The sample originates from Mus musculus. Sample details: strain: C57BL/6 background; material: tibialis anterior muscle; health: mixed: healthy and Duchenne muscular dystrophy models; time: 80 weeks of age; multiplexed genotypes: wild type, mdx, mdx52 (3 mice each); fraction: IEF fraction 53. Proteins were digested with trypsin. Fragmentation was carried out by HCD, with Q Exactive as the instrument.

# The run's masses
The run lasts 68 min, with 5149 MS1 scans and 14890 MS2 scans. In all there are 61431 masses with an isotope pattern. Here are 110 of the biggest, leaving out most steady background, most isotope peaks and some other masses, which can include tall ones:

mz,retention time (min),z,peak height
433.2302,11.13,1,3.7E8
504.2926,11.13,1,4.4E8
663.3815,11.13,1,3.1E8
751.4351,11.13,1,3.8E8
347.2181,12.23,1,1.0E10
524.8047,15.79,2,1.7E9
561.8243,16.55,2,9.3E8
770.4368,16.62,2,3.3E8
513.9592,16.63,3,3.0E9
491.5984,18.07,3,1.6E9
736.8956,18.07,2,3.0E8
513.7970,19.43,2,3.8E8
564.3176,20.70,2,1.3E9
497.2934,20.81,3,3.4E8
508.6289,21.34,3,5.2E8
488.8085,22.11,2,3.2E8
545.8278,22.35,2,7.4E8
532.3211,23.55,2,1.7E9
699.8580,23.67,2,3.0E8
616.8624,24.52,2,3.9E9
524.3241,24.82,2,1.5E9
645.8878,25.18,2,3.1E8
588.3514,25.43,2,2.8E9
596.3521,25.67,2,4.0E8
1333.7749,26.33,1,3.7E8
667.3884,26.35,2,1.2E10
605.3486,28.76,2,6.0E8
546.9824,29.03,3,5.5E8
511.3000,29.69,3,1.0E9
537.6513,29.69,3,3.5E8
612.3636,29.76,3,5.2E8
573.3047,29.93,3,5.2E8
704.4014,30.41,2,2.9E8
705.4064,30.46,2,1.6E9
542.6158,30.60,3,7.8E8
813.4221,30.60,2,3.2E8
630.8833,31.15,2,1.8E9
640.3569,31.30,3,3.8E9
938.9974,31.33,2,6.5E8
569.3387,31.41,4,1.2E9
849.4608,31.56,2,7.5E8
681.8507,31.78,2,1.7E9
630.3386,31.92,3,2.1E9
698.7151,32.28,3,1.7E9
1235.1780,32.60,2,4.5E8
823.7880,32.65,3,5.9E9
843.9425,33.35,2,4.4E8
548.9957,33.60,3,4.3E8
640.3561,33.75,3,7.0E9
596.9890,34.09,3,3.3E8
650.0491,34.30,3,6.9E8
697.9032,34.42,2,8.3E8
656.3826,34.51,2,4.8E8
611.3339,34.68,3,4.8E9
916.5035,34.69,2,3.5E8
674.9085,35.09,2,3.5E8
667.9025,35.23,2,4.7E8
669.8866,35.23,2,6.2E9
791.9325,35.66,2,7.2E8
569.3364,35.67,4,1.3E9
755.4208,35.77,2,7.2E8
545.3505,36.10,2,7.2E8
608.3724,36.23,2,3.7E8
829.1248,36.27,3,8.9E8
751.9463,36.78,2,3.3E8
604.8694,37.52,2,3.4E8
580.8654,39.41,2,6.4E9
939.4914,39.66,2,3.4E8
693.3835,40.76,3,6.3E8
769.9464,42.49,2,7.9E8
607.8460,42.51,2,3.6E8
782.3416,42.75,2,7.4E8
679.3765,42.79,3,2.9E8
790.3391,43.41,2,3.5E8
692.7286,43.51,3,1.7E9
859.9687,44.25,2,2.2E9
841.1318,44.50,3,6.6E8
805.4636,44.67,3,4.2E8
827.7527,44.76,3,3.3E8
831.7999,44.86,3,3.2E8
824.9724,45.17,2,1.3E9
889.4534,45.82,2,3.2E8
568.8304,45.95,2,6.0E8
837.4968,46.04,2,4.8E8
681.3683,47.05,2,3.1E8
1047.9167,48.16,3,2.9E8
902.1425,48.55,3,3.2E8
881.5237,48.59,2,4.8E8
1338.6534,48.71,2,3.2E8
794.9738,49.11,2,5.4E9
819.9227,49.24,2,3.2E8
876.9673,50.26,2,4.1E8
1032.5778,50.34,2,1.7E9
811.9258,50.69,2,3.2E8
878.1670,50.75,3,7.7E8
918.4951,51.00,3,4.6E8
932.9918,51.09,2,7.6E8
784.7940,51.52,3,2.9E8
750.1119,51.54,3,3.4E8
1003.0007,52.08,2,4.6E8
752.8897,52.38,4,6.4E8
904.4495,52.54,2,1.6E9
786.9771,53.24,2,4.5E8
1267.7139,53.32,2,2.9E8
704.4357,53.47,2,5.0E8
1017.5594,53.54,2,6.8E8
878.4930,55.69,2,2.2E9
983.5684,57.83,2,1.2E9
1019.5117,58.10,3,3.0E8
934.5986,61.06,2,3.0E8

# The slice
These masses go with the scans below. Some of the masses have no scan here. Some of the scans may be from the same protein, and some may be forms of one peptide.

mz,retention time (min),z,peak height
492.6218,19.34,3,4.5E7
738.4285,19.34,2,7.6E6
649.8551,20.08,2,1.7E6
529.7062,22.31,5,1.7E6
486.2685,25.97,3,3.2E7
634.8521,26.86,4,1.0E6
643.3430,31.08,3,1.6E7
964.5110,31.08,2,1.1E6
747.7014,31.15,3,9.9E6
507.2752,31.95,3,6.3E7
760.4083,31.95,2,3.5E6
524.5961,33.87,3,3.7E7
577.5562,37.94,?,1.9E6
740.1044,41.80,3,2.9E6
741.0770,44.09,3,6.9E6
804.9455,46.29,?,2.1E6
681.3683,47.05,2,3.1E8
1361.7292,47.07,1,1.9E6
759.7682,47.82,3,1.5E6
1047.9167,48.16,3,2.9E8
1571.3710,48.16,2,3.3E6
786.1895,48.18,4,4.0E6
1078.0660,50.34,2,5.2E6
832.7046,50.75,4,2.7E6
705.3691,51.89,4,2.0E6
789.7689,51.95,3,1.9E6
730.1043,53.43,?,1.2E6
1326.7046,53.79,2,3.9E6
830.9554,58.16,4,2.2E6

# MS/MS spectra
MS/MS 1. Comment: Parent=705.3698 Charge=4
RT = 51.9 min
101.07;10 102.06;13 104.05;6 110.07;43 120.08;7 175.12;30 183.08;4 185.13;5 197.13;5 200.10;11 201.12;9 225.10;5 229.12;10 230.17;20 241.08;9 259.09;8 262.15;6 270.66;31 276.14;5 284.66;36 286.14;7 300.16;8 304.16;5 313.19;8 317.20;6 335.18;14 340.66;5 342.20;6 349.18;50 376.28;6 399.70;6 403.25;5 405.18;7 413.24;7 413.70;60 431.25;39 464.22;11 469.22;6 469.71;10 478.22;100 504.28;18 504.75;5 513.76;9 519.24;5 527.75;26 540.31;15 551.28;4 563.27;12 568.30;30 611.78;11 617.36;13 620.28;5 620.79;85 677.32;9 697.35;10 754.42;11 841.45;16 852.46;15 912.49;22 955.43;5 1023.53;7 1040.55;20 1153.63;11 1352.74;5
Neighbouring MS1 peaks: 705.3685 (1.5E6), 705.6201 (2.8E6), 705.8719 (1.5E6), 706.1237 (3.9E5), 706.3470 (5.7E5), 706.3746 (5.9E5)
Peaks accounted for: 101.07 is Imm-Q, 102.06 is Imm-E, 110.07 is Imm-H, 175.12 is y_1, 185.13 is int(LA), 200.10 is int(AQ), 201.12 is int(TV), 225.10 is int(SH), 229.12 is int(EV), 230.17 is intact tag, 241.08 is int(EE-H2O), 259.09 is int(EE), 276.14 is b_3-NH3^2, 284.66 is b_3^2, 286.14 is int(VAD), 300.16 is int(EVA), 304.16 is y_2, 313.19 is int(LAQ), 317.20 is b_1, 340.66 is b_4-NH3^2, 342.20 is int(DLL), 349.18 is b_4^2, 403.25 is a_2, 405.18 is b_5-NH3^2, 413.24 is b_2-H2O, 413.70 is b_5^2, 431.25 is b_2, 469.22 is b_6-H2O^2, 469.71 is b_6-NH3^2, 478.22 is b_6^2, 504.28 is y_4, 519.24 is b_7-NH3^2, 527.75 is b_7^2, 540.31 is a_3, 551.28 is b_3-NH3, 563.27 is b_8^2, 568.30 is b_3, 611.78 is b_9-H2O^2, 617.36 is y_5, 620.79 is b_9^2, 677.32 is b_10^2, 697.35 is b_4, 754.42 is y_6, 841.45 is y_7, 912.49 is y_8, 955.43 is b_6, 1023.53 is y_9-NH3, 1040.55 is y_9, 1153.63 is y_10, 1352.74 is y_12
Peptide matches: {"[+229.1629]-SNHEEEVADLLAQIQASHITVER": 0.99}
Source protein: Neurofilament medium polypeptide (Nefm, P08553)

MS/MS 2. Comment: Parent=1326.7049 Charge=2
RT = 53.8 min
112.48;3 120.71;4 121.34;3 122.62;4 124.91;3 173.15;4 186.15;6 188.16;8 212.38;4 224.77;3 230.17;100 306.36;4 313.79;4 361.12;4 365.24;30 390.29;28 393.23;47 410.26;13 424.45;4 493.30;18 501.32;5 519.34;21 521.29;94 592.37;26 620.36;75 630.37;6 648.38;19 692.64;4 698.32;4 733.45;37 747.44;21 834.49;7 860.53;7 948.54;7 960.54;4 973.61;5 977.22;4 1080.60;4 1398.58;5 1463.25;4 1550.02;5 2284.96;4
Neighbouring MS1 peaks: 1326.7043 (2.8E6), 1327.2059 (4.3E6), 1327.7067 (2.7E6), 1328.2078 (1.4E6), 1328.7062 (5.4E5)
Peaks accounted for: 230.17 is intact tag, 361.12 is int(C[+57.0215]EA), 365.24 is a_1, 393.23 is b_1, 493.30 is a_2, 501.32 is y_2-H2O, 519.34 is y_2, 521.29 is b_2, 592.37 is a_3, 620.36 is b_3, 630.37 is y_3-H2O, 648.38 is y_3, 733.45 is b_4, 747.44 is y_4, 834.49 is b_5, 860.53 is y_5, 948.54 is b_6, 973.61 is y_6
Peptide matches: {"[+229.1629]-YQVITNGGQC[+57.0215]EAELIVEE[+14.0157]K[+229.1629]": 0.90}
Source protein: Myosin-binding protein C, fast-type (Mybpc2, Q5XKE0)

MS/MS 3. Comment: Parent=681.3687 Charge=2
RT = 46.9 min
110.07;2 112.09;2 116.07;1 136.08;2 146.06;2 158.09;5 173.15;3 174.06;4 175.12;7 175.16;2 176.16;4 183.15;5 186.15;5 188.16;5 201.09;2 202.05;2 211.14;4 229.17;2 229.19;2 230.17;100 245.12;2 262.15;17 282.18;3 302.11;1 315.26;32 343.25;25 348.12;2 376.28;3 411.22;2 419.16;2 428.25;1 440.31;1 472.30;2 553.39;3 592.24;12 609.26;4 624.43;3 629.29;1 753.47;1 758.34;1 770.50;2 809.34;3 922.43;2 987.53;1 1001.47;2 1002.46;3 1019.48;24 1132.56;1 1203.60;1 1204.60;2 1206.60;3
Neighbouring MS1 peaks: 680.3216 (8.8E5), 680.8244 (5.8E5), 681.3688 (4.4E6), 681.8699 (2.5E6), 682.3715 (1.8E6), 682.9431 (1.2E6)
Peaks accounted for: 112.09 is Imm-R-NH3, 158.09 is y_1-NH3, 175.12 is y_1, 183.15 is int(PL-CO), 201.09 is int(AE), 211.14 is int(PL), 230.17 is intact tag, 245.12 is y_2-NH3, 262.15 is y_2, 282.18 is int(PLA), 315.26 is a_1, 343.25 is b_1, 348.12 is int(EW[+31.9898]), 411.22 is int(PLAE), 419.16 is int(AEW[+31.9898]), 440.31 is b_2, 553.39 is b_3, 592.24 is y_4-NH3, 609.26 is y_4, 624.43 is b_4, 629.29 is int(PLAEW[+31.9898]), 753.47 is b_5, 758.34 is int(PLAEW[+31.9898]E), 809.34 is y_6, 922.43 is y_7, 1001.47 is y_8-H2O, 1002.46 is y_8-NH3, 1019.48 is y_8
Peptide matches: {"[+229.1629]-IPLAEW[+31.9898]ESR": 0.90}
Source protein: Cytochrome b-c1 complex subunit 1, mitochondrial (Uqcrc1, Q9CZ13)

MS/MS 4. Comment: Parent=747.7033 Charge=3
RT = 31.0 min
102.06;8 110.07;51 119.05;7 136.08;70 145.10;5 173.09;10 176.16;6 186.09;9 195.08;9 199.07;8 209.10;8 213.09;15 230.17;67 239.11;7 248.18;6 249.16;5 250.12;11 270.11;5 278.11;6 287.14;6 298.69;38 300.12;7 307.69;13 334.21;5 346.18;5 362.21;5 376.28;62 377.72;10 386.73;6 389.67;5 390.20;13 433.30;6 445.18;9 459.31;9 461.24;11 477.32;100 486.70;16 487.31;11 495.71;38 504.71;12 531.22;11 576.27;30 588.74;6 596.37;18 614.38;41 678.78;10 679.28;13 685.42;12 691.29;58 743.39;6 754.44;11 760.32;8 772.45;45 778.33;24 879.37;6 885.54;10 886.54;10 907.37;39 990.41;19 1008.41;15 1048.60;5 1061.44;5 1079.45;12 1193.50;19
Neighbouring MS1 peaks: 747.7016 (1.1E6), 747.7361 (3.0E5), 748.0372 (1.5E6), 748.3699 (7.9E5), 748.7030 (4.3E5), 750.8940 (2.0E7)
Peaks accounted for: 102.06 is Imm-E, 110.07 is Imm-H, 136.08 is Imm-Y, 145.10 is int(TA-CO), 173.09 is int(TA), 186.09 is int(AN), 209.10 is int(AH), 230.17 is intact tag, 239.11 is int(HT), 250.12 is int(NY-CO), 278.11 is int(NY), 287.14 is int(TAN), 298.69 is y_3-H2O^2, 307.69 is y_3^2, 334.21 is y_4-H2O^2, 362.21 is a_1, 376.28 is y_1, 377.72 is y_5-H2O^2, 386.73 is y_5^2, 390.20 is b_1, 459.31 is y_2-H2O, 461.24 is b_2, 477.32 is y_2, 576.27 is b_3, 596.37 is y_3-H2O, 614.38 is y_3, 685.42 is y_4, 691.29 is b_4, 754.44 is y_5-H2O, 760.32 is b_5-H2O, 772.45 is y_5, 778.33 is b_5, 879.37 is a_6, 885.54 is y_6, 886.54 is y_6+i, 907.37 is b_6, 990.41 is b_7-H2O, 1008.41 is b_7, 1048.60 is y_7, 1061.44 is b_8-H2O, 1079.45 is b_8, 1193.50 is b_9
Peptide matches: {"[+229.1629]-C[+57.0215]ADDSETANYISAHTK[+229.1629]": 0.99}
Source protein: E3 ubiquitin-protein ligase ARIH2 (Arih2, Q9Z1K6)

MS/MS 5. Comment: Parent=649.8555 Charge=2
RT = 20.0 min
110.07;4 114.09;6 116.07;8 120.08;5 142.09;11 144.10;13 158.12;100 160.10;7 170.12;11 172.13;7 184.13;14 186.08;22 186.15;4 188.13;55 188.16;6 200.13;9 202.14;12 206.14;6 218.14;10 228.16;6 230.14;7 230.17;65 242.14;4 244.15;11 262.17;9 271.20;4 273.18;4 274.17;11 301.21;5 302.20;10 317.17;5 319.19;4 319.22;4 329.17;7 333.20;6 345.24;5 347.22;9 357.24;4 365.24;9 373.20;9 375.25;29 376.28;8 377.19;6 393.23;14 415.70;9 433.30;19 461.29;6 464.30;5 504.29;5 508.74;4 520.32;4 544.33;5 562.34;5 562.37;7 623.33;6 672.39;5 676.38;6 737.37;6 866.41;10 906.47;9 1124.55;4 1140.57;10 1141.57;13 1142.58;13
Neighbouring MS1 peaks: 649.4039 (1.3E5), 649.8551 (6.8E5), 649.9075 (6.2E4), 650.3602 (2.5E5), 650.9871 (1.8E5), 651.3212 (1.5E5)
Peaks accounted for: 230.17 is intact tag, 365.24 is a_1, 376.28 is y_1, 393.23 is b_1, 433.30 is y_2, 544.33 is y_3-H2O, 562.34 is y_3, 623.33 is b_3, 676.38 is y_4, 737.37 is b_4, 866.41 is b_5, 906.47 is y_6
Peptide matches: {"[+229.1629]-YTENEGK[+229.1629]": 0.70, "another sequence or form": 0.30}
Source protein: Heat shock 70 kDa protein 4 (Hspa4, Q61316), if the peptide is right

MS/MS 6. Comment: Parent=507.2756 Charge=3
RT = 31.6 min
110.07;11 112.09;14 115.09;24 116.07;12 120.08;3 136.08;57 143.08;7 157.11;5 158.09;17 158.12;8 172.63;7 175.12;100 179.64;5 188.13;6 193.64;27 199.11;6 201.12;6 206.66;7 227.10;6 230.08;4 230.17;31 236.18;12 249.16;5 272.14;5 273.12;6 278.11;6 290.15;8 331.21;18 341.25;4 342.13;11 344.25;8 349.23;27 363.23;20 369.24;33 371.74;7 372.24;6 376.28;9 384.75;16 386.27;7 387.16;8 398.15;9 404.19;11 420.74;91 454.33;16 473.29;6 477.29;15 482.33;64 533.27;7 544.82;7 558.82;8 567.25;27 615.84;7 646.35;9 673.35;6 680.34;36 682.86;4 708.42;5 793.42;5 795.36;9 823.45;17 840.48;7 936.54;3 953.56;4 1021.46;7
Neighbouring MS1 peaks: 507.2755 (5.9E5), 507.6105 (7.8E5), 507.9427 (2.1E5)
Peaks accounted for: 112.09 is Imm-R-NH3, 136.08 is Imm-Y, 157.11 is y_1-H2O, 158.09 is y_1-NH3, 175.12 is y_1, 193.64 is b_1^2, 199.11 is int(PE-CO), 227.10 is int(PE), 230.08 is int(ND), 230.17 is intact tag, 272.14 is y_2-H2O, 273.12 is y_2-NH3, 278.11 is int(YN), 290.15 is y_2, 342.13 is int(PED), 363.23 is b_4^2, 386.27 is b_1, 387.16 is y_3-NH3, 404.19 is y_3, 420.74 is b_5^2, 477.29 is b_6^2, 482.33 is b_2-NH3, 558.82 is b_7^2, 567.25 is y_4, 615.84 is b_8^2, 673.35 is b_9^2, 680.34 is y_5, 708.42 is b_4-NH3, 795.36 is y_6, 823.45 is b_5-NH3, 840.48 is b_5, 936.54 is b_6-NH3, 953.56 is b_6, 1021.46 is y_8
Peptide matches: {"[+229.1629]-RLPEDLYNDR": 0.99}
Source protein: Cytochrome b-c1 complex subunit 7 (Uqcrb, Q9D855)

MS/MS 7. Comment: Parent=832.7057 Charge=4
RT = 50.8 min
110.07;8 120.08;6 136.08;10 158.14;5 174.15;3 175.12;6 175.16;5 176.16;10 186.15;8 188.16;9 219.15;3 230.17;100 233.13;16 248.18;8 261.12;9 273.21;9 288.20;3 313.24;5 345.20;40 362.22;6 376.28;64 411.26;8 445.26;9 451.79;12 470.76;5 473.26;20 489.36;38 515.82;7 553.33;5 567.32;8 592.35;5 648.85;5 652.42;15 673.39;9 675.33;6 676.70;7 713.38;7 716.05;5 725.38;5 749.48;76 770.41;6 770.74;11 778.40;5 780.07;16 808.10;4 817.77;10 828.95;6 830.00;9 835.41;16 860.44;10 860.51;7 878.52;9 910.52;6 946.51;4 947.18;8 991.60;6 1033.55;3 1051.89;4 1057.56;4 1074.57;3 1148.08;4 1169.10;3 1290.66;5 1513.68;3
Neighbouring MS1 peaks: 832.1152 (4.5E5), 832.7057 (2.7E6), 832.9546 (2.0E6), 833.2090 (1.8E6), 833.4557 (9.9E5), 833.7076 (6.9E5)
Peaks accounted for: 120.08 is Imm-F, 136.08 is Imm-Y, 230.17 is intact tag, 233.13 is int(PY-CO), 261.12 is int(PY), 345.20 is b_1, 376.28 is y_1, 445.26 is a_2, 473.26 is b_2, 489.36 is y_2, 567.32 is b_5^2, 648.85 is b_6^2, 652.42 is y_3, 675.33 is b_3, 713.38 is b_7^2, 725.38 is b_11^3, 749.48 is y_4, 830.00 is y_9^2, 835.41 is b_9^2, 860.44 is b_14^3, 860.51 is y_5-H2O, 878.52 is y_5, 991.60 is y_6, 1169.10 is b_12^2
Peptide matches: {"[+229.1629]-DQW[+15.9949]TK[+229.1629]YEEDK[+229.1629]FYLEPYLK[+229.1629]": 0.75, "another sequence or form": 0.25}
Source protein: Cytochrome b-c1 complex subunit 7 (Uqcrb, Q9D855), if the peptide is right

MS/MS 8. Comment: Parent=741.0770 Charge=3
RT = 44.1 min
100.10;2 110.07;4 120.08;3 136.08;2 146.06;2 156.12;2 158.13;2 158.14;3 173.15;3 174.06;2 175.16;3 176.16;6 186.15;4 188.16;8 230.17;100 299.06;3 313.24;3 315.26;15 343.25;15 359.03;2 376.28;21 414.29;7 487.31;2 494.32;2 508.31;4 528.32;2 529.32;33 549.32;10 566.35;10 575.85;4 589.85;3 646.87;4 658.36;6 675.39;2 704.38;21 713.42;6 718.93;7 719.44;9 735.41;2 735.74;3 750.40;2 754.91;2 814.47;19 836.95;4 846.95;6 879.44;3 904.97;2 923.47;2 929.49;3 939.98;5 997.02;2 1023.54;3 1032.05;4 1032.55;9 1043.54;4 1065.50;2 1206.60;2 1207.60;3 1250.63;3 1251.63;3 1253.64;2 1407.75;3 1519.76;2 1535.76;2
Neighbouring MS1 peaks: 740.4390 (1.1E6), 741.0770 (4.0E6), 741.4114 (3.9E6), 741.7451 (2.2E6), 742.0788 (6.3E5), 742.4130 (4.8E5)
Peaks accounted for: 120.08 is Imm-F, 136.08 is Imm-Y, 230.17 is intact tag, 315.26 is a_1, 343.25 is b_1, 376.28 is y_1, 414.29 is b_2, 487.31 is int(EK[+229.1629]), 508.31 is b_5^2, 529.32 is b_3, 549.32 is y_2-NH3, 566.35 is y_2, 589.85 is b_6^2, 646.87 is b_7^2, 658.36 is b_4, 704.38 is b_8^2, 713.42 is y_3, 735.41 is precursor-NH3^3, 735.74 is precursor-NH3^3+i, 750.40 is int(K[+229.1629]YND), 754.91 is b_9^2, 814.47 is y_4, 846.95 is y_9^2, 923.47 is b_11^2, 929.49 is y_5, 939.98 is y_11^2, 1043.54 is y_6, 1206.60 is y_7, 1207.60 is y_7+i, 1407.75 is b_8
Peptide matches: {"[+229.1629]-IADEK[+229.1629]YNDTFW[+3.9949]K[+229.1629]": 0.90}
Source protein: Endoplasmin (Hsp90b1, P08113)

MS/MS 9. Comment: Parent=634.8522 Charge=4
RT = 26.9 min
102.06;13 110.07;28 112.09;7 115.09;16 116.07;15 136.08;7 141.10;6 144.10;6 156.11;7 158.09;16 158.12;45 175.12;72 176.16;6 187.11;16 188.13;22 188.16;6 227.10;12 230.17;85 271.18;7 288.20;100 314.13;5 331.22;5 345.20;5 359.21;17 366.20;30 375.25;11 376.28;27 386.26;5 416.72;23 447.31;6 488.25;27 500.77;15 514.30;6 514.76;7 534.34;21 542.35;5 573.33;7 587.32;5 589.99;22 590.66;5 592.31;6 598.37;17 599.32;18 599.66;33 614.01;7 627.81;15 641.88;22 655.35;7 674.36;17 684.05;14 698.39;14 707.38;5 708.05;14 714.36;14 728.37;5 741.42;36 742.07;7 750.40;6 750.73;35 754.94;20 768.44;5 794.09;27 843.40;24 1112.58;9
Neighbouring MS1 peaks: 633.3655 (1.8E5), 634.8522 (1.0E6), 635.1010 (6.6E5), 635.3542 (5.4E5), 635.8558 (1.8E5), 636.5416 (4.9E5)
Peaks accounted for: 102.06 is Imm-E, 112.09 is Imm-R-NH3, 158.09 is y_1-NH3, 175.12 is y_1, 227.10 is int(EP), 230.17 is intact tag, 271.18 is y_2-NH3, 288.20 is y_2, 314.13 is int(PES), 331.22 is a_1, 359.21 is b_1, 366.20 is b_4^2, 488.25 is b_2, 514.76 is b_7^2, 542.35 is int(SPK[+229.1629]), 573.33 is y_5, 598.37 is y_9^2, 599.32 is b_12^3, 599.66 is b_12^3+i, 627.81 is b_9^2, 641.88 is y_10^2, 655.35 is b_14^3, 674.36 is b_15^3, 707.38 is b_16^3, 714.36 is b_4-NH3, 741.42 is y_7, 750.40 is b_17^3, 754.94 is y_12^2, 768.44 is int(PESPK[+229.1629]), 843.40 is b_5-NH3
Peptide matches: {"[+229.1629]-EESREPAPESPK[+229.1629]PAGVEIR": 0.99}
Source protein: Dihydropyrimidinase-like 3 (Dpysl3, E9PWE8)

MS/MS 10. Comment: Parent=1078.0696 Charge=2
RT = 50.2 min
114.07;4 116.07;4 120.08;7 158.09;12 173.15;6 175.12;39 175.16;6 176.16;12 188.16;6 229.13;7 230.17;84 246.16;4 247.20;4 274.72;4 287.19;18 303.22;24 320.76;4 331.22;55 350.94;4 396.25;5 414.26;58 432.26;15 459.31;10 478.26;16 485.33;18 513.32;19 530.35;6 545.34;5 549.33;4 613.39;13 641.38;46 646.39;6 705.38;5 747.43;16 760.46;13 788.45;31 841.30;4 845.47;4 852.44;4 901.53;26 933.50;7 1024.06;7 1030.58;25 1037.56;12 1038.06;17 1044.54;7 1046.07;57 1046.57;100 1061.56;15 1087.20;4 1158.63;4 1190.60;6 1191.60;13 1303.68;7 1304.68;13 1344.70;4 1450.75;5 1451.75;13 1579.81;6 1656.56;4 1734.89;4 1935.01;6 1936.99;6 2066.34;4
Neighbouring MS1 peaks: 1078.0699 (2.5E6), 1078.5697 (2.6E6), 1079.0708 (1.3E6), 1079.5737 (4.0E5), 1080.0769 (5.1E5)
Peaks accounted for: 120.08 is Imm-F, 158.09 is y_1-NH3, 175.12 is y_1, 229.13 is y_2-NH3, 230.17 is intact tag, 246.16 is y_2, 303.22 is a_1, 331.22 is b_1, 414.26 is b_2-CH4SO, 432.26 is y_4, 478.26 is b_2, 513.32 is b_3-CH4SO, 545.34 is y_5, 549.33 is a_3, 641.38 is b_4-CH4SO, 646.39 is y_6, 705.38 is b_4, 747.43 is y_7, 788.45 is b_5-CH4SO, 852.44 is b_5, 901.53 is b_6-CH4SO, 933.50 is y_9, 1030.58 is b_7-CH4SO, 1044.54 is y_10-NH3, 1046.07 is precursor-CH4SO^2, 1046.57 is precursor-CH4SO^2+i, 1061.56 is y_10, 1158.63 is b_8-CH4SO, 1190.60 is y_11, 1303.68 is y_12, 1344.70 is b_10-CH4SO, 1450.75 is y_13
Peptide matches: {"[+229.1629]-TM[+15.9949]VQFLEQGETTLSVAR": 0.99}
Source protein: Oxaloacetate tautomerase Fahd2a, mitochondrial (Fahd2a, Q3TC72)

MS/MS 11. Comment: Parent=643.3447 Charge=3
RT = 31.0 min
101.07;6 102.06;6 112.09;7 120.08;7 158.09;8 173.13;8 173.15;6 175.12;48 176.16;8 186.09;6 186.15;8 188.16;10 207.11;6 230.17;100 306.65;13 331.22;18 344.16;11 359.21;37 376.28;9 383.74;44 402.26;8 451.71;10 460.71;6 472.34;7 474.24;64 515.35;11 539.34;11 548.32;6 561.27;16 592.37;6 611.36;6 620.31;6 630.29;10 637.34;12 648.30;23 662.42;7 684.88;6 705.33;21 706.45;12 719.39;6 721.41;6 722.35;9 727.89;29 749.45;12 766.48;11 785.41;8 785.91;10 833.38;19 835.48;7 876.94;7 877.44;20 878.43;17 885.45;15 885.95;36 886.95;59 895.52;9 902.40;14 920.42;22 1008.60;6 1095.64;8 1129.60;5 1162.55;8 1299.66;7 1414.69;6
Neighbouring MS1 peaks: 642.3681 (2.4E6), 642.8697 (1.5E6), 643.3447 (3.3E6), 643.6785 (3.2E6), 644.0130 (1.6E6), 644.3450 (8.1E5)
Peaks accounted for: 101.07 is Imm-Q, 102.06 is Imm-E, 112.09 is Imm-R-NH3, 120.08 is Imm-F, 158.09 is y_1-NH3, 175.12 is y_1, 186.09 is int(GQ), 230.17 is intact tag, 331.22 is a_1, 359.21 is b_1, 383.74 is y_4^2, 474.24 is b_2, 515.35 is y_2-NH3, 548.32 is y_7^2, 561.27 is b_3, 592.37 is int(SFK[+229.1629]), 620.31 is a_4, 630.29 is b_4-H2O, 637.34 is precursor-H2O^3, 648.30 is b_4, 662.42 is y_3-NH3, 705.33 is b_5, 721.41 is int(ESFK[+229.1629]), 727.89 is y_11^2, 749.45 is y_4-NH3, 766.48 is y_4, 785.41 is y_12^2, 785.91 is y_12^2+i, 833.38 is b_6, 895.52 is y_5, 902.40 is b_7-H2O, 920.42 is b_7, 1008.60 is y_6, 1095.64 is y_7, 1162.55 is b_9
Peptide matches: {"[+229.1629]-Q[+0.9840]DSSGQSLESFK[+229.1629]R": 0.99}
Source protein: Myosin-binding protein C, fast-type (Mybpc2, Q5XKE0)

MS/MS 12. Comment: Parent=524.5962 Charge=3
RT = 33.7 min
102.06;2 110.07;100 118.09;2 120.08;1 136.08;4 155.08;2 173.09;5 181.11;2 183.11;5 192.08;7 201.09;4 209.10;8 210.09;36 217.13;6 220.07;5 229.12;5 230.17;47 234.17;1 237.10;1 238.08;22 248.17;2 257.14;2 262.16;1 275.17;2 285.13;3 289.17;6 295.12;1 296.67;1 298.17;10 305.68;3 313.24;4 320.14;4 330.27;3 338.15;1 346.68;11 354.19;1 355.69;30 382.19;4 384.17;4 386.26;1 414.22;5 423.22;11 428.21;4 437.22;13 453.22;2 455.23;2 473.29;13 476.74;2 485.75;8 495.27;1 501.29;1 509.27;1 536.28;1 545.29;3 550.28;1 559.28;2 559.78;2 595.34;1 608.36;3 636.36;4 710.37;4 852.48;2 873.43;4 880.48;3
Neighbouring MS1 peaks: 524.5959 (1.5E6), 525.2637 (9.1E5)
Peaks accounted for: 102.06 is Imm-E, 110.07 is Imm-H, 118.09 is y_1, 120.08 is Imm-F, 136.08 is Imm-Y, 173.09 is int(AE-CO), 181.11 is int(HA-CO), 201.09 is int(AE), 209.10 is int(HA), 229.12 is y_2-H2O, 230.17 is intact tag, 257.14 is int(FH-CO), 285.13 is int(FH), 289.17 is b_2-H2O^2, 298.17 is b_2^2, 320.14 is int(HAE-H2O), 338.15 is int(HAE), 346.68 is b_3-H2O^2, 355.69 is b_3^2, 382.19 is int(PFH), 428.21 is b_4-H2O^2, 437.22 is b_4^2, 453.22 is int(PFHA), 455.23 is y_4, 476.74 is b_5-H2O^2, 485.75 is b_5^2, 550.28 is b_6-H2O^2, 559.28 is b_6^2, 559.78 is b_6^2+i, 595.34 is b_2, 710.37 is b_3, 873.43 is b_4
Peptide matches: {"[+229.1629]-HK[+100.0160]DYPFHAEV": 0.85, "another sequence or form": 0.15}
Source protein: Aldo-keto reductase family 1 member B1 (Akr1b1, P45376)

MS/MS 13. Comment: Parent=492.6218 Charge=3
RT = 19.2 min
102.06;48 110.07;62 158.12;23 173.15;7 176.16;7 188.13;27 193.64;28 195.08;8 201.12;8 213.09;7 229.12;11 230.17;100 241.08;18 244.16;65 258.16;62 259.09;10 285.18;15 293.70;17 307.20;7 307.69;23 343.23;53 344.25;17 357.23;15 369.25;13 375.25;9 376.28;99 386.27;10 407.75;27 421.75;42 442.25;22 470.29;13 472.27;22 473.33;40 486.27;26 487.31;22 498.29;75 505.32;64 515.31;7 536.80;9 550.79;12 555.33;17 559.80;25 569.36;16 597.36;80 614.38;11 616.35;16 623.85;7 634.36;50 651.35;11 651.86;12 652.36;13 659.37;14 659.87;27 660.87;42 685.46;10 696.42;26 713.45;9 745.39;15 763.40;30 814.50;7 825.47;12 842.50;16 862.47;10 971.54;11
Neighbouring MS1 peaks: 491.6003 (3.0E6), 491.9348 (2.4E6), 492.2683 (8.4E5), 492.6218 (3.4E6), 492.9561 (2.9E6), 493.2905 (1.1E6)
Peaks accounted for: 102.06 is Imm-E, 193.64 is b_1^2, 201.12 is int(EV-CO), 229.12 is int(EV), 230.17 is intact tag, 241.08 is int(EE-H2O), 258.16 is b_2^2, 259.09 is int(EE), 307.69 is b_3^2, 357.23 is b_4^2, 376.28 is y_1, 386.27 is b_1, 421.75 is b_5^2, 486.27 is b_6^2, 487.31 is y_2-H2O, 498.29 is b_2-NH3, 505.32 is y_2, 515.31 is b_2, 550.79 is b_7^2, 597.36 is b_3-NH3, 614.38 is b_3, 616.35 is y_3-H2O, 634.36 is y_3, 685.46 is a_4, 696.42 is b_4-NH3, 713.45 is b_4, 745.39 is y_4-H2O, 763.40 is y_4, 814.50 is a_5, 825.47 is b_5-NH3, 842.50 is b_5, 862.47 is y_5, 971.54 is b_6
Peptide matches: {"[+229.1629]-REVVEEEK[+229.1629]": 0.99}
Source protein: Myosin-binding protein C, fast-type (Mybpc2, Q5XKE0)

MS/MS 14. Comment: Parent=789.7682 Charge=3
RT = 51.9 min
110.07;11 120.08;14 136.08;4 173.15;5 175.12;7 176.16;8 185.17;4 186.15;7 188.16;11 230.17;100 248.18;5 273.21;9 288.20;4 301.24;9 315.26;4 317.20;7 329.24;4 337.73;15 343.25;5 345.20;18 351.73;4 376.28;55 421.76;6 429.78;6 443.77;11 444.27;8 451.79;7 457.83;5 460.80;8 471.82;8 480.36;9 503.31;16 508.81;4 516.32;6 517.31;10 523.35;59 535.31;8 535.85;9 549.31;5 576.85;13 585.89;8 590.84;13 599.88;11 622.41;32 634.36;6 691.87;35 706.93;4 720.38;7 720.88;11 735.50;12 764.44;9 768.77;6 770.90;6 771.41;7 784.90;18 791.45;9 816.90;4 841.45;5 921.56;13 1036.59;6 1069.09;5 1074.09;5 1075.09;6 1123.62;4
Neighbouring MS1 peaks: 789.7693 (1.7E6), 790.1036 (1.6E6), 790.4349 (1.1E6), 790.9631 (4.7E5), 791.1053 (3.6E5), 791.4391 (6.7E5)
Peaks accounted for: 120.08 is Imm-F, 230.17 is intact tag, 317.20 is a_1, 345.20 is b_1, 351.73 is b_2^2, 376.28 is y_1, 523.35 is y_2, 549.31 is b_5^2, 622.41 is y_3, 735.50 is y_4, 816.90 is b_10^2, 921.56 is y_6, 1036.59 is y_7, 1123.62 is y_8
Peptide matches: {"[+229.1629]-DK[+229.1629]M[+15.9949]TFFSDGELVFK[+229.1629]": 0.99}
Source protein: Sarcalumenin (Srl, Q7TQ48)

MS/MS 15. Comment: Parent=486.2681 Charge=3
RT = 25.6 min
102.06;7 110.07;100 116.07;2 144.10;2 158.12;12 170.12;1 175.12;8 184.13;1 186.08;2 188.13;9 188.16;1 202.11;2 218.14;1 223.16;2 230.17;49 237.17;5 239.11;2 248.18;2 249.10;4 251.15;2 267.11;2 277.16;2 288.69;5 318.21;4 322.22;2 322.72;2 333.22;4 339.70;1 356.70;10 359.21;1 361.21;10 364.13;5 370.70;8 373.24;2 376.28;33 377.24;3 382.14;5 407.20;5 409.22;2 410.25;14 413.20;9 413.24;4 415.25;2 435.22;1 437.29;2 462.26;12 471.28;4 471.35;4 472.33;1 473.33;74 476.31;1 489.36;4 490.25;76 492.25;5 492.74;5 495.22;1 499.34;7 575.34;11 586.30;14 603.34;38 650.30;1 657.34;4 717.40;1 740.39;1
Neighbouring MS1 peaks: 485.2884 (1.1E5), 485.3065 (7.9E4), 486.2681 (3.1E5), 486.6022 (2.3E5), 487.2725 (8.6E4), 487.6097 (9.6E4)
Peaks accounted for: 102.06 is Imm-E, 110.07 is Imm-H, 223.16 is int(IH-CO), 230.17 is intact tag, 237.17 is y_2^2, 239.11 is int(HE-CO), 249.10 is int(HE-H2O), 251.15 is int(IH), 267.11 is int(HE), 333.22 is a_1, 361.21 is b_1, 364.13 is int(HED-H2O), 370.70 is b_4^2, 376.28 is y_1, 382.14 is int(HED), 435.22 is b_5^2, 462.26 is a_2, 473.33 is y_2, 490.25 is b_2, 492.74 is b_6^2, 495.22 is int(IHED), 575.34 is a_3, 603.34 is b_3, 717.40 is y_4, 740.39 is b_4
Peptide matches: {"[+229.1629]-MEIHEDPK[+229.1629]": 0.99}
Source protein: Myosin-binding protein C, fast-type (Mybpc2, Q5XKE0)

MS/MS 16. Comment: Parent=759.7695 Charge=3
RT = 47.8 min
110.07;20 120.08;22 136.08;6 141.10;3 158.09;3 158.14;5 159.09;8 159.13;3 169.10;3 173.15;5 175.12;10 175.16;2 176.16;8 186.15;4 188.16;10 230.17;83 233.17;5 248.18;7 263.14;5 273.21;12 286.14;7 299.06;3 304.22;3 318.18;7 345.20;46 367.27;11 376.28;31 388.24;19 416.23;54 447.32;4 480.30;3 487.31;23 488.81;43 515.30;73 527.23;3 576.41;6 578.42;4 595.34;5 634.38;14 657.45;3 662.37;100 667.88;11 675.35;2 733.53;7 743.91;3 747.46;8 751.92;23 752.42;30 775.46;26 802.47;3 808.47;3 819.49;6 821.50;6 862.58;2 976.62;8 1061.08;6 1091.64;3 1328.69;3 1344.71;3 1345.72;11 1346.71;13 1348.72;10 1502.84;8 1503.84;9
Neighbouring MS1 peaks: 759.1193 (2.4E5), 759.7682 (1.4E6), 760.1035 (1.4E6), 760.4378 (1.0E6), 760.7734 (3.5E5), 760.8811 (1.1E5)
Peaks accounted for: 120.08 is Imm-F, 141.10 is int(PA-CO), 159.09 is Imm-W, 169.10 is int(PA), 230.17 is intact tag, 318.18 is int(AVF), 345.20 is b_1, 367.27 is y_2^2, 376.28 is y_1, 388.24 is a_2, 416.23 is b_2, 480.30 is y_4-NH3^2, 487.31 is a_3, 488.81 is y_4^2, 515.30 is b_3, 527.23 is int(PAGWD), 634.38 is a_4, 662.37 is b_4, 667.88 is y_7^2, 733.53 is y_2, 747.46 is a_5, 751.92 is y_9^2, 752.42 is y_9^2+i, 775.46 is b_5, 808.47 is y_10^2, 862.58 is y_3, 976.62 is y_4, 1091.64 is y_5, 1502.84 is y_9, 1503.84 is y_9+i
Peptide matches: {"[+229.1629]-DAVFIPAGWDNEK[+229.1629]K[+229.1629]": 0.99}
Source protein: Cytoplasmic dynein 1 light intermediate chain 2 (Dync1li2, Q6PDL0)

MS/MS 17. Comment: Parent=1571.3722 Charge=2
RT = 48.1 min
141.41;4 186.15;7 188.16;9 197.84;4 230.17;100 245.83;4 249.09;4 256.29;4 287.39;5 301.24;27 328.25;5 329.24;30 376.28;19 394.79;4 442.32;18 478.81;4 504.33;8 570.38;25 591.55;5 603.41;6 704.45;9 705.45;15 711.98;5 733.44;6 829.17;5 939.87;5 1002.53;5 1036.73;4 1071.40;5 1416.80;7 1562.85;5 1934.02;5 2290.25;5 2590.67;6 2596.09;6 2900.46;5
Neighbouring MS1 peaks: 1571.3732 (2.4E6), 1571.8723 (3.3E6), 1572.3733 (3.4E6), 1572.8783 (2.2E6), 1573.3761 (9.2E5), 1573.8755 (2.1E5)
Peaks accounted for: 230.17 is intact tag, 301.24 is a_1, 329.24 is b_1, 376.28 is y_1, 442.32 is b_2, 504.33 is y_2, 570.38 is b_3, 603.41 is y_3, 704.45 is y_4, 705.45 is a_4, 733.44 is b_4, 1562.85 is precursor-NH3^2
Peptide matches: {"[+229.1629]-VLQYYQESEK[+229.1629]PEELGSVTVQK[+229.1629]": 0.90}
Source protein: Mitochondrial carrier homolog 2 (Mtch2, Q791V5)

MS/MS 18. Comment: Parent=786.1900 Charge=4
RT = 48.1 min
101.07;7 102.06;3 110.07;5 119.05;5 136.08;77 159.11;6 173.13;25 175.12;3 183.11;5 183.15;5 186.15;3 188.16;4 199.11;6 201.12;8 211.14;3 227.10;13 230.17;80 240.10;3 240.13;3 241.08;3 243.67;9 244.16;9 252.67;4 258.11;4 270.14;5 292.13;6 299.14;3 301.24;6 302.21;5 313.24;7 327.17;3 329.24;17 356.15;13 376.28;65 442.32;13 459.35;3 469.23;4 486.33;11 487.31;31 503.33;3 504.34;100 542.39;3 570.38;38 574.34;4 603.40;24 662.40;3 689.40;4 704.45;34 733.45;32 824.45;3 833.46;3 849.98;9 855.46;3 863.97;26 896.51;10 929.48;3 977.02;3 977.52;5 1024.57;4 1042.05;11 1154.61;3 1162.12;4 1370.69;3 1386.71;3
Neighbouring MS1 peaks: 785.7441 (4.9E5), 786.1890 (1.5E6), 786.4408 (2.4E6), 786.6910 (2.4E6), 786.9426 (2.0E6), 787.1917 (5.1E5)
Same neutral mass as scan 17, in a different charge state and at about the same time. Shared peaks include that scan's b_1, b_2, b_3, b_4, y_1, y_2, y_3 and y_4.
Peaks accounted for: 101.07 is Imm-Q, 102.06 is Imm-E, 136.08 is Imm-Y, 173.13 is int(VT-CO), 183.11 is int(VT-H2O), 199.11 is int(PE-CO), 201.12 is int(VT), 227.10 is int(PE), 230.17 is intact tag, 240.10 is int(QE-H2O), 244.16 is y_2-NH3^2, 252.67 is y_2^2, 258.11 is int(QE), 292.13 is int(QY), 301.24 is a_1, 302.21 is y_3^2, 329.24 is b_1, 356.15 is int(PEE), 376.28 is y_1, 442.32 is b_2, 469.23 is int(PEEL), 486.33 is y_2-H2O, 487.31 is y_2-NH3, 504.34 is y_2, 542.39 is a_3, 570.38 is b_3, 574.34 is int(SEK[+229.1629]), 603.40 is y_3, 704.45 is y_4, 733.45 is b_4, 855.46 is b_10-NH3^2, 863.97 is b_10^2, 896.51 is b_5, 977.02 is b_12^2, 977.52 is b_12^2+i, 1024.57 is b_6
Peptide matches: {"[+229.1629]-VLQYYQESEK[+229.1629]PEELGSVTVQK[+229.1629]": 0.99}
Source protein: Mitochondrial carrier homolog 2 (Mtch2, Q791V5)

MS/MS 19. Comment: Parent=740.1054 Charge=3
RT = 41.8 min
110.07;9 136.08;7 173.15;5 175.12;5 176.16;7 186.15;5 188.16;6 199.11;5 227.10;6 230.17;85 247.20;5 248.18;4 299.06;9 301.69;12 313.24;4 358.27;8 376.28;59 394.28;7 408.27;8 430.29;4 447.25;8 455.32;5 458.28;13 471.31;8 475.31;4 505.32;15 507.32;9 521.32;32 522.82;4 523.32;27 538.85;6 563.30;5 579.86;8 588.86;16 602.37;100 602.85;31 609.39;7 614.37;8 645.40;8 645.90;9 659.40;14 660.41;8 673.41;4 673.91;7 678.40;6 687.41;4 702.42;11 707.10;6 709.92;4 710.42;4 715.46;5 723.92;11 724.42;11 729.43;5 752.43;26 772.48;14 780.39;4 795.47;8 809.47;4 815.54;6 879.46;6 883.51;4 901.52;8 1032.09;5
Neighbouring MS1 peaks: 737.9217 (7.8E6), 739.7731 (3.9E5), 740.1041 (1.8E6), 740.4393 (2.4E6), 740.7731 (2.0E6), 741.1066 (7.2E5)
Peaks accounted for: 136.08 is Imm-Y, 199.11 is int(PE-CO), 227.10 is int(PE), 230.17 is intact tag, 301.69 is y_3^2, 358.27 is y_1-H2O, 376.28 is y_1, 408.27 is b_2^2, 430.29 is a_1, 455.32 is int(K[+229.1629]P), 458.28 is b_1, 505.32 is y_2, 521.32 is b_4^2, 602.37 is y_3, 602.85 is b_5^2, 659.40 is b_6^2, 715.46 is y_4, 723.92 is b_7^2, 724.42 is b_7^2+i, 752.43 is b_8^2, 772.48 is y_5, 815.54 is b_2, 883.51 is y_6-H2O, 901.52 is y_6
Peptide matches: {"[+229.1629]-K[+100.0160]K[+229.1629]PEYLEGLPEK[+229.1629]": 0.90}
Source protein: Glutathione S-transferase Mu 2 (Gstm2, P15626)

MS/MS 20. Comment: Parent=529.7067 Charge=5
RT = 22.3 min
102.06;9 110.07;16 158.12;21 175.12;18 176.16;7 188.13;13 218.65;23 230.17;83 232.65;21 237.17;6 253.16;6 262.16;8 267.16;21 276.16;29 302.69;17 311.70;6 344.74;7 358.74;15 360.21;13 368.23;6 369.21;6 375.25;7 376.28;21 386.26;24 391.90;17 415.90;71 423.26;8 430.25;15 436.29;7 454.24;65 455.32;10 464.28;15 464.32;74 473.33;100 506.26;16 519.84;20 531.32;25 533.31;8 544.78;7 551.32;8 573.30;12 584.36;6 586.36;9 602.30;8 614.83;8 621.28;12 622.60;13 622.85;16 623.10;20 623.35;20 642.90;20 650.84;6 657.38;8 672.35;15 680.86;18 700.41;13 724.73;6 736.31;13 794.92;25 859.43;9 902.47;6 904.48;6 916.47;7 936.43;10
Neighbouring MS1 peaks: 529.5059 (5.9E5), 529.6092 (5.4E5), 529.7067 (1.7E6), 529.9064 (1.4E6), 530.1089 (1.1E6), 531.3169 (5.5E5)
Peaks accounted for: 102.06 is Imm-E, 230.17 is intact tag, 237.17 is y_2^2, 358.74 is b_2^2, 376.28 is y_1, 415.90 is b_6^3, 423.26 is b_3^2, 454.24 is b_7^3, 455.32 is y_2-H2O, 464.32 is y_4^2, 473.33 is y_2, 519.84 is y_5-H2O^2, 573.30 is b_10^3, 584.36 is int(EPK[+229.1629]), 586.36 is y_6^2, 614.83 is b_6-NH3^2, 623.35 is b_6^2, 642.90 is y_7^2, 672.35 is b_7-NH3^2, 680.86 is b_7^2, 700.41 is y_8^2, 724.73 is b_12^3, 794.92 is b_9^2, 859.43 is b_10^2
Peptide matches: {"[+229.1629]-K[+229.1629]EEREDDIDEPK[+229.1629]PK[+229.1629]": 0.99}
Source protein: Cell division cycle and apoptosis regulator protein 1 (Ccar1, Q8CH18)

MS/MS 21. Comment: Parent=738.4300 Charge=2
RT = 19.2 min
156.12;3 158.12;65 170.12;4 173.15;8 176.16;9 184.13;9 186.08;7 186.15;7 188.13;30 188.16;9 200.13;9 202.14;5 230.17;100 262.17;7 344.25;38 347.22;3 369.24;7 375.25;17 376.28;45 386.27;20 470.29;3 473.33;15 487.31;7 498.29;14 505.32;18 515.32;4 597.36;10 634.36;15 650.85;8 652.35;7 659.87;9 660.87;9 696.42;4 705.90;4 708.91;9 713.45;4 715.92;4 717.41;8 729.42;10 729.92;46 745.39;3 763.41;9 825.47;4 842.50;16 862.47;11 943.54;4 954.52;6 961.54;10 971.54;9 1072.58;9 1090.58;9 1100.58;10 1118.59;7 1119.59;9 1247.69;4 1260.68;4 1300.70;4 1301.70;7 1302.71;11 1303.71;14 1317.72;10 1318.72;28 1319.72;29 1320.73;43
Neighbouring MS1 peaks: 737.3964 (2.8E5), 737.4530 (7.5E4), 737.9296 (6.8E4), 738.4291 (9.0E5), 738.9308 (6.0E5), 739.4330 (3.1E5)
Same neutral mass as scan 13, at another charge and at about the same time. The peaks in common include scan 13's b_4, b_5, b_6, y_1, y_2, y_3, y_4 and y_5.
Peaks accounted for: 230.17 is intact tag, 376.28 is y_1, 386.27 is b_1, 498.29 is b_2-NH3, 505.32 is y_2, 515.32 is b_2, 597.36 is b_3-NH3, 634.36 is y_3, 696.42 is b_4-NH3, 713.45 is b_4, 729.42 is precursor-H2O^2, 729.92 is precursor-NH3^2, 745.39 is y_4-H2O, 763.41 is y_4, 825.47 is b_5-NH3, 842.50 is b_5, 862.47 is y_5, 943.54 is y_6-H2O, 954.52 is b_6-NH3, 961.54 is y_6, 971.54 is b_6, 1072.58 is y_7-H2O, 1090.58 is y_7, 1100.58 is b_7
Peptide matches: {"[+229.1629]-REVVEEEK[+229.1629]": 0.99}
Source protein: Myosin-binding protein C, fast-type (Mybpc2, Q5XKE0)

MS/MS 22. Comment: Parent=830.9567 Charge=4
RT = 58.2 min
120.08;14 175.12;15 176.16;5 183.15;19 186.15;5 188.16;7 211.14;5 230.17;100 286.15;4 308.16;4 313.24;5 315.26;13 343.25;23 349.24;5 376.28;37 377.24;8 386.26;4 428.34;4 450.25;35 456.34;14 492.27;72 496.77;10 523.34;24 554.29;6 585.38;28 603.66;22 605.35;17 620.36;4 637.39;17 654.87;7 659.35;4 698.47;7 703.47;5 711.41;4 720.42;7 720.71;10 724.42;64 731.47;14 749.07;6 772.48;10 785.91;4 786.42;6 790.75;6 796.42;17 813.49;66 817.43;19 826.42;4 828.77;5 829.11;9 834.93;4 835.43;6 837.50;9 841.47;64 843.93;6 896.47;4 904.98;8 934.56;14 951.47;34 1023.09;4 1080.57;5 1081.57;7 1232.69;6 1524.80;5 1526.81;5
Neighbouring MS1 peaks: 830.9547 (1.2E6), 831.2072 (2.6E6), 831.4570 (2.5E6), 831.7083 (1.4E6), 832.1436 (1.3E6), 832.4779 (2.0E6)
Peaks accounted for: 120.08 is Imm-F, 230.17 is intact tag, 349.24 is a_1, 376.28 is y_1, 377.24 is b_1, 492.27 is b_2, 523.34 is y_2, 603.66 is b_11^3, 605.35 is b_3, 620.36 is y_3-NH3, 637.39 is y_3, 720.71 is b_14^3, 724.42 is y_4, 796.42 is b_16^3, 817.43 is b_5, 828.77 is b_17^3, 829.11 is b_17^3+i, 837.50 is y_5, 896.47 is b_11-NH3^2, 904.98 is b_11^2, 934.56 is y_6, 1080.57 is b_14^2
Peptide matches: {"[+229.1629]-FDLPN[+0.9840]REAYK[+229.1629]DFFGINPISNFK[+229.1629]": 0.98}
Source protein: Sarcalumenin (Srl, Q7TQ48)

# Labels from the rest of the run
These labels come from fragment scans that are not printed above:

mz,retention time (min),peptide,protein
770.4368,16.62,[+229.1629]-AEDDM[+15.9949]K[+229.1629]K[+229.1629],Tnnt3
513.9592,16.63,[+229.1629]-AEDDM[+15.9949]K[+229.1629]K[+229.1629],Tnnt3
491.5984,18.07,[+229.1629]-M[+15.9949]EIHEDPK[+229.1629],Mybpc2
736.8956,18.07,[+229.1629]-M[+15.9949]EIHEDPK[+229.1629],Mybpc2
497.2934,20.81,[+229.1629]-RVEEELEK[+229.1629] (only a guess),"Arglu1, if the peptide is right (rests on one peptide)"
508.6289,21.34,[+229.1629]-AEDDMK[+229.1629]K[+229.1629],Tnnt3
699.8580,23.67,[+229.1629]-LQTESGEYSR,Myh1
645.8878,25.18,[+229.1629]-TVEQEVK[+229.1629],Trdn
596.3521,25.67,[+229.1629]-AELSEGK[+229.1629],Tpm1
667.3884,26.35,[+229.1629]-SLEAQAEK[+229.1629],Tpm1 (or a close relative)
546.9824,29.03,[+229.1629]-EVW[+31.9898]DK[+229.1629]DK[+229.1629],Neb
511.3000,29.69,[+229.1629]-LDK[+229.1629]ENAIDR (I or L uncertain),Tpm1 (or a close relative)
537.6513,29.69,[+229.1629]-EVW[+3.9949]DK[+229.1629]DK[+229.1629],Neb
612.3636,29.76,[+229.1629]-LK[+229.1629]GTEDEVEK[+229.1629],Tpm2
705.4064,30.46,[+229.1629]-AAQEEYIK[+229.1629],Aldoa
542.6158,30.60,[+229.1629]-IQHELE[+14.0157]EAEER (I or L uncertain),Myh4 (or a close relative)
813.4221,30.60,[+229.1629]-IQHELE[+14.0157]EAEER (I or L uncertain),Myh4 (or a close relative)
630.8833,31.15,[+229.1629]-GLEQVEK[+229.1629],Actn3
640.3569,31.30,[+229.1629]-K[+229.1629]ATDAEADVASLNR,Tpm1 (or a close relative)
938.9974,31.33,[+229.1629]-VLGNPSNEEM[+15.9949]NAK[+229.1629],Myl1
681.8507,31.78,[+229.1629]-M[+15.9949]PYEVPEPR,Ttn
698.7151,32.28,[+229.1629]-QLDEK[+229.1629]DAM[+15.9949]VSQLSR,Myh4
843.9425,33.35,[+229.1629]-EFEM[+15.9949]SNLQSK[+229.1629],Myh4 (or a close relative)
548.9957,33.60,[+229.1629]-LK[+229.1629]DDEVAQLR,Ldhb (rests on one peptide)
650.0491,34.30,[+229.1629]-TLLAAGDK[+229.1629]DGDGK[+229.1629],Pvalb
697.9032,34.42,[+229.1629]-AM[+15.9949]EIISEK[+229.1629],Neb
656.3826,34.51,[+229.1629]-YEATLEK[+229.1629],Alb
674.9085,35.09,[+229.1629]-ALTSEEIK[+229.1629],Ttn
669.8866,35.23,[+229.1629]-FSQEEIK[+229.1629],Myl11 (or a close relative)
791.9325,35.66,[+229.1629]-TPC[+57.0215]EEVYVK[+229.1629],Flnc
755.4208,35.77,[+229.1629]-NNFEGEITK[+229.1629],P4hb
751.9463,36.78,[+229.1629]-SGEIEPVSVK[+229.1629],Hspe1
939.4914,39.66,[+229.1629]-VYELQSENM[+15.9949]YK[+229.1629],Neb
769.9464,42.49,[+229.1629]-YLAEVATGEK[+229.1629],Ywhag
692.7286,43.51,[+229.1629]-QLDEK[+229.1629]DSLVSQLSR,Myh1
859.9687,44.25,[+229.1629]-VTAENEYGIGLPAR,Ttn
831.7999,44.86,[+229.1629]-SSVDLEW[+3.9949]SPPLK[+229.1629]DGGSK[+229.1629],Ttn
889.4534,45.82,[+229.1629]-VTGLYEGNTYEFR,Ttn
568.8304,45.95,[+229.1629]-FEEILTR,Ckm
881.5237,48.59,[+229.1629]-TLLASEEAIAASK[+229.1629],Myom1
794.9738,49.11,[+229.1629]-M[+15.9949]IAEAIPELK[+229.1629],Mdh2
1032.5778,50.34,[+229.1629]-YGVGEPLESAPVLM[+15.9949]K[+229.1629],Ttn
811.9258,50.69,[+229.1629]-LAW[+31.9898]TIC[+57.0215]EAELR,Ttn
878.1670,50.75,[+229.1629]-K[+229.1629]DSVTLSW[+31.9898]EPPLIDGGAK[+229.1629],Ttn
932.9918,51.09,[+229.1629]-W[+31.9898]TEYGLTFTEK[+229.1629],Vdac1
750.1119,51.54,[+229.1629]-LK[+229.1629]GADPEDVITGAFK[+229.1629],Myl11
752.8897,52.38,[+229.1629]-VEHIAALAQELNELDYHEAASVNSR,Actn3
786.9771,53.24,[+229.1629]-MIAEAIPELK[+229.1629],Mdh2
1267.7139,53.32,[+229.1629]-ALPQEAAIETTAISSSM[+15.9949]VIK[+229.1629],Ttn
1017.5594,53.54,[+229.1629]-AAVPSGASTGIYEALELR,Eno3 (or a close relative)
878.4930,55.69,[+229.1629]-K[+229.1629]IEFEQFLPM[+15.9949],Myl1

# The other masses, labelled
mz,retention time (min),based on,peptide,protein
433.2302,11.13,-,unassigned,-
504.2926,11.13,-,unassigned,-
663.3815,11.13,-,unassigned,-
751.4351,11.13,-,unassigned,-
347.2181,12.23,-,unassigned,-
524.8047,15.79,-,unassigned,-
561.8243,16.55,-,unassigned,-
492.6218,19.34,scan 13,[+229.1629]-REVVEEEK[+229.1629],Mybpc2
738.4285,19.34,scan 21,[+229.1629]-REVVEEEK[+229.1629],Mybpc2
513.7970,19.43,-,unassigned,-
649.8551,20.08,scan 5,[+229.1629]-YTENEGK[+229.1629] (uncertain),"Hspa4, if the peptide is right"
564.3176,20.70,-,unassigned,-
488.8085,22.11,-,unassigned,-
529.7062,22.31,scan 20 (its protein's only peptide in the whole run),[+229.1629]-K[+229.1629]EEREDDIDEPK[+229.1629]PK[+229.1629],Ccar1 (rests on one peptide)
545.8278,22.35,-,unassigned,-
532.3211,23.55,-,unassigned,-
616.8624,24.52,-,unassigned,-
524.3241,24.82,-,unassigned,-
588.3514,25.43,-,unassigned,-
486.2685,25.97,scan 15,[+229.1629]-MEIHEDPK[+229.1629],Mybpc2
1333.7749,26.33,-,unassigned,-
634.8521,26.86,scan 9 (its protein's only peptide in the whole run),[+229.1629]-EESREPAPESPK[+229.1629]PAGVEIR,Dpysl3 (rests on one peptide)
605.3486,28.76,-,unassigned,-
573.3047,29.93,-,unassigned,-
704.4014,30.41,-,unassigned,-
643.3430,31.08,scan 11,[+229.1629]-Q[+0.9840]DSSGQSLESFK[+229.1629]R,Mybpc2
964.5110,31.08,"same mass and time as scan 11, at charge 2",[+229.1629]-Q[+0.9840]DSSGQSLESFK[+229.1629]R,Mybpc2
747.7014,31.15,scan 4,[+229.1629]-C[+57.0215]ADDSETANYISAHTK[+229.1629],Arih2
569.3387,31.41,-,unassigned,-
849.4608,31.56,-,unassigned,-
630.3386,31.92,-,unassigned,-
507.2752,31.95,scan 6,[+229.1629]-RLPEDLYNDR,Uqcrb
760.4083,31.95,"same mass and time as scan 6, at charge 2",[+229.1629]-RLPEDLYNDR,Uqcrb
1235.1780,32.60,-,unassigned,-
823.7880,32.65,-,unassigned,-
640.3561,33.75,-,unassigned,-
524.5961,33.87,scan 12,[+229.1629]-HK[+100.0160]DYPFHAEV,Akr1b1
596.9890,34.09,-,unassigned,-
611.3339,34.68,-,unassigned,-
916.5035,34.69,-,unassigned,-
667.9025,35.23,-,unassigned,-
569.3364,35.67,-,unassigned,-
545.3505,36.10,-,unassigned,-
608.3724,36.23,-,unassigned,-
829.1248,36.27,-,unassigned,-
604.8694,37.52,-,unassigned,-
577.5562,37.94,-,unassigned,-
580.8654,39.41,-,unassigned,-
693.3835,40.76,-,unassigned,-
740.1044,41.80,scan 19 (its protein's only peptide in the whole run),[+229.1629]-K[+100.0160]K[+229.1629]PEYLEGLPEK[+229.1629],Gstm2 (rests on one peptide)
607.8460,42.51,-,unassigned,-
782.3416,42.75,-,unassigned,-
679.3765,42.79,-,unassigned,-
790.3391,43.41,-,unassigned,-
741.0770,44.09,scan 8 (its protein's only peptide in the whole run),[+229.1629]-IADEK[+229.1629]YNDTFW[+3.9949]K[+229.1629],Hsp90b1 (rests on one peptide)
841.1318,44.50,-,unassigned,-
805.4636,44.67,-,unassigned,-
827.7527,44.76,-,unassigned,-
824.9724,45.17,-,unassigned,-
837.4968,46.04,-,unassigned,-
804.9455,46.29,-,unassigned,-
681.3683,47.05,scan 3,[+229.1629]-IPLAEW[+31.9898]ESR,Uqcrc1
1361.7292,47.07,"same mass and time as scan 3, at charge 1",[+229.1629]-IPLAEW[+31.9898]ESR,Uqcrc1
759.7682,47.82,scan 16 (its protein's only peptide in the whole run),[+229.1629]-DAVFIPAGWDNEK[+229.1629]K[+229.1629],Dync1li2 (rests on one peptide)
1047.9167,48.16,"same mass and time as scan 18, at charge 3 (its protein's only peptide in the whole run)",[+229.1629]-VLQYYQESEK[+229.1629]PEELGSVTVQK[+229.1629],Mtch2 (rests on one peptide)
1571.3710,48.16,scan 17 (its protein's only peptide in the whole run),[+229.1629]-VLQYYQESEK[+229.1629]PEELGSVTVQK[+229.1629],Mtch2 (rests on one peptide)
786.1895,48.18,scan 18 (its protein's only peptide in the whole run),[+229.1629]-VLQYYQESEK[+229.1629]PEELGSVTVQK[+229.1629],Mtch2 (rests on one peptide)
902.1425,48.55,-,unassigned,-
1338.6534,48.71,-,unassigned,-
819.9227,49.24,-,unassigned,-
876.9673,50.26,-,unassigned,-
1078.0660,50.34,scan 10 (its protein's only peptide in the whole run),[+229.1629]-TM[+15.9949]VQFLEQGETTLSVAR,Fahd2a (rests on one peptide)
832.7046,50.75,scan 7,[+229.1629]-DQW[+15.9949]TK[+229.1629]YEEDK[+229.1629]FYLEPYLK[+229.1629] (uncertain),"Uqcrb, if the peptide is right"
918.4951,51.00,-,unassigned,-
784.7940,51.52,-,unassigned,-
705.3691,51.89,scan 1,[+229.1629]-SNHEEEVADLLAQIQASHITVER,Nefm
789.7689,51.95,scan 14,[+229.1629]-DK[+229.1629]M[+15.9949]TFFSDGELVFK[+229.1629],Srl
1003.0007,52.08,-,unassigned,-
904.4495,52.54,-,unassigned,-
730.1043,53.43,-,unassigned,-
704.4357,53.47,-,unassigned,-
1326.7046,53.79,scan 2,[+229.1629]-YQVITNGGQC[+57.0215]EAELIVEE[+14.0157]K[+229.1629],Mybpc2
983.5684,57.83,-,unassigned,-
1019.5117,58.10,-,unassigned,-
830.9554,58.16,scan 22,[+229.1629]-FDLPN[+0.9840]REAYK[+229.1629]DFFGINPISNFK[+229.1629],Srl
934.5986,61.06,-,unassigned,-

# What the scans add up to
- Scans 2, 11, 13, 15 and 21: 4 peptides of Myosin-binding protein C, fast-type (Mybpc2, Q5XKE0). These scans cover residues 154-166, 187-194, 414-432 and 1081-1088 of its 1136 residues.
- Scans 14 and 22: 2 peptides of Sarcalumenin (Srl, Q7TQ48). These scans cover residues 355-368 and 392-413 of its 472 residues.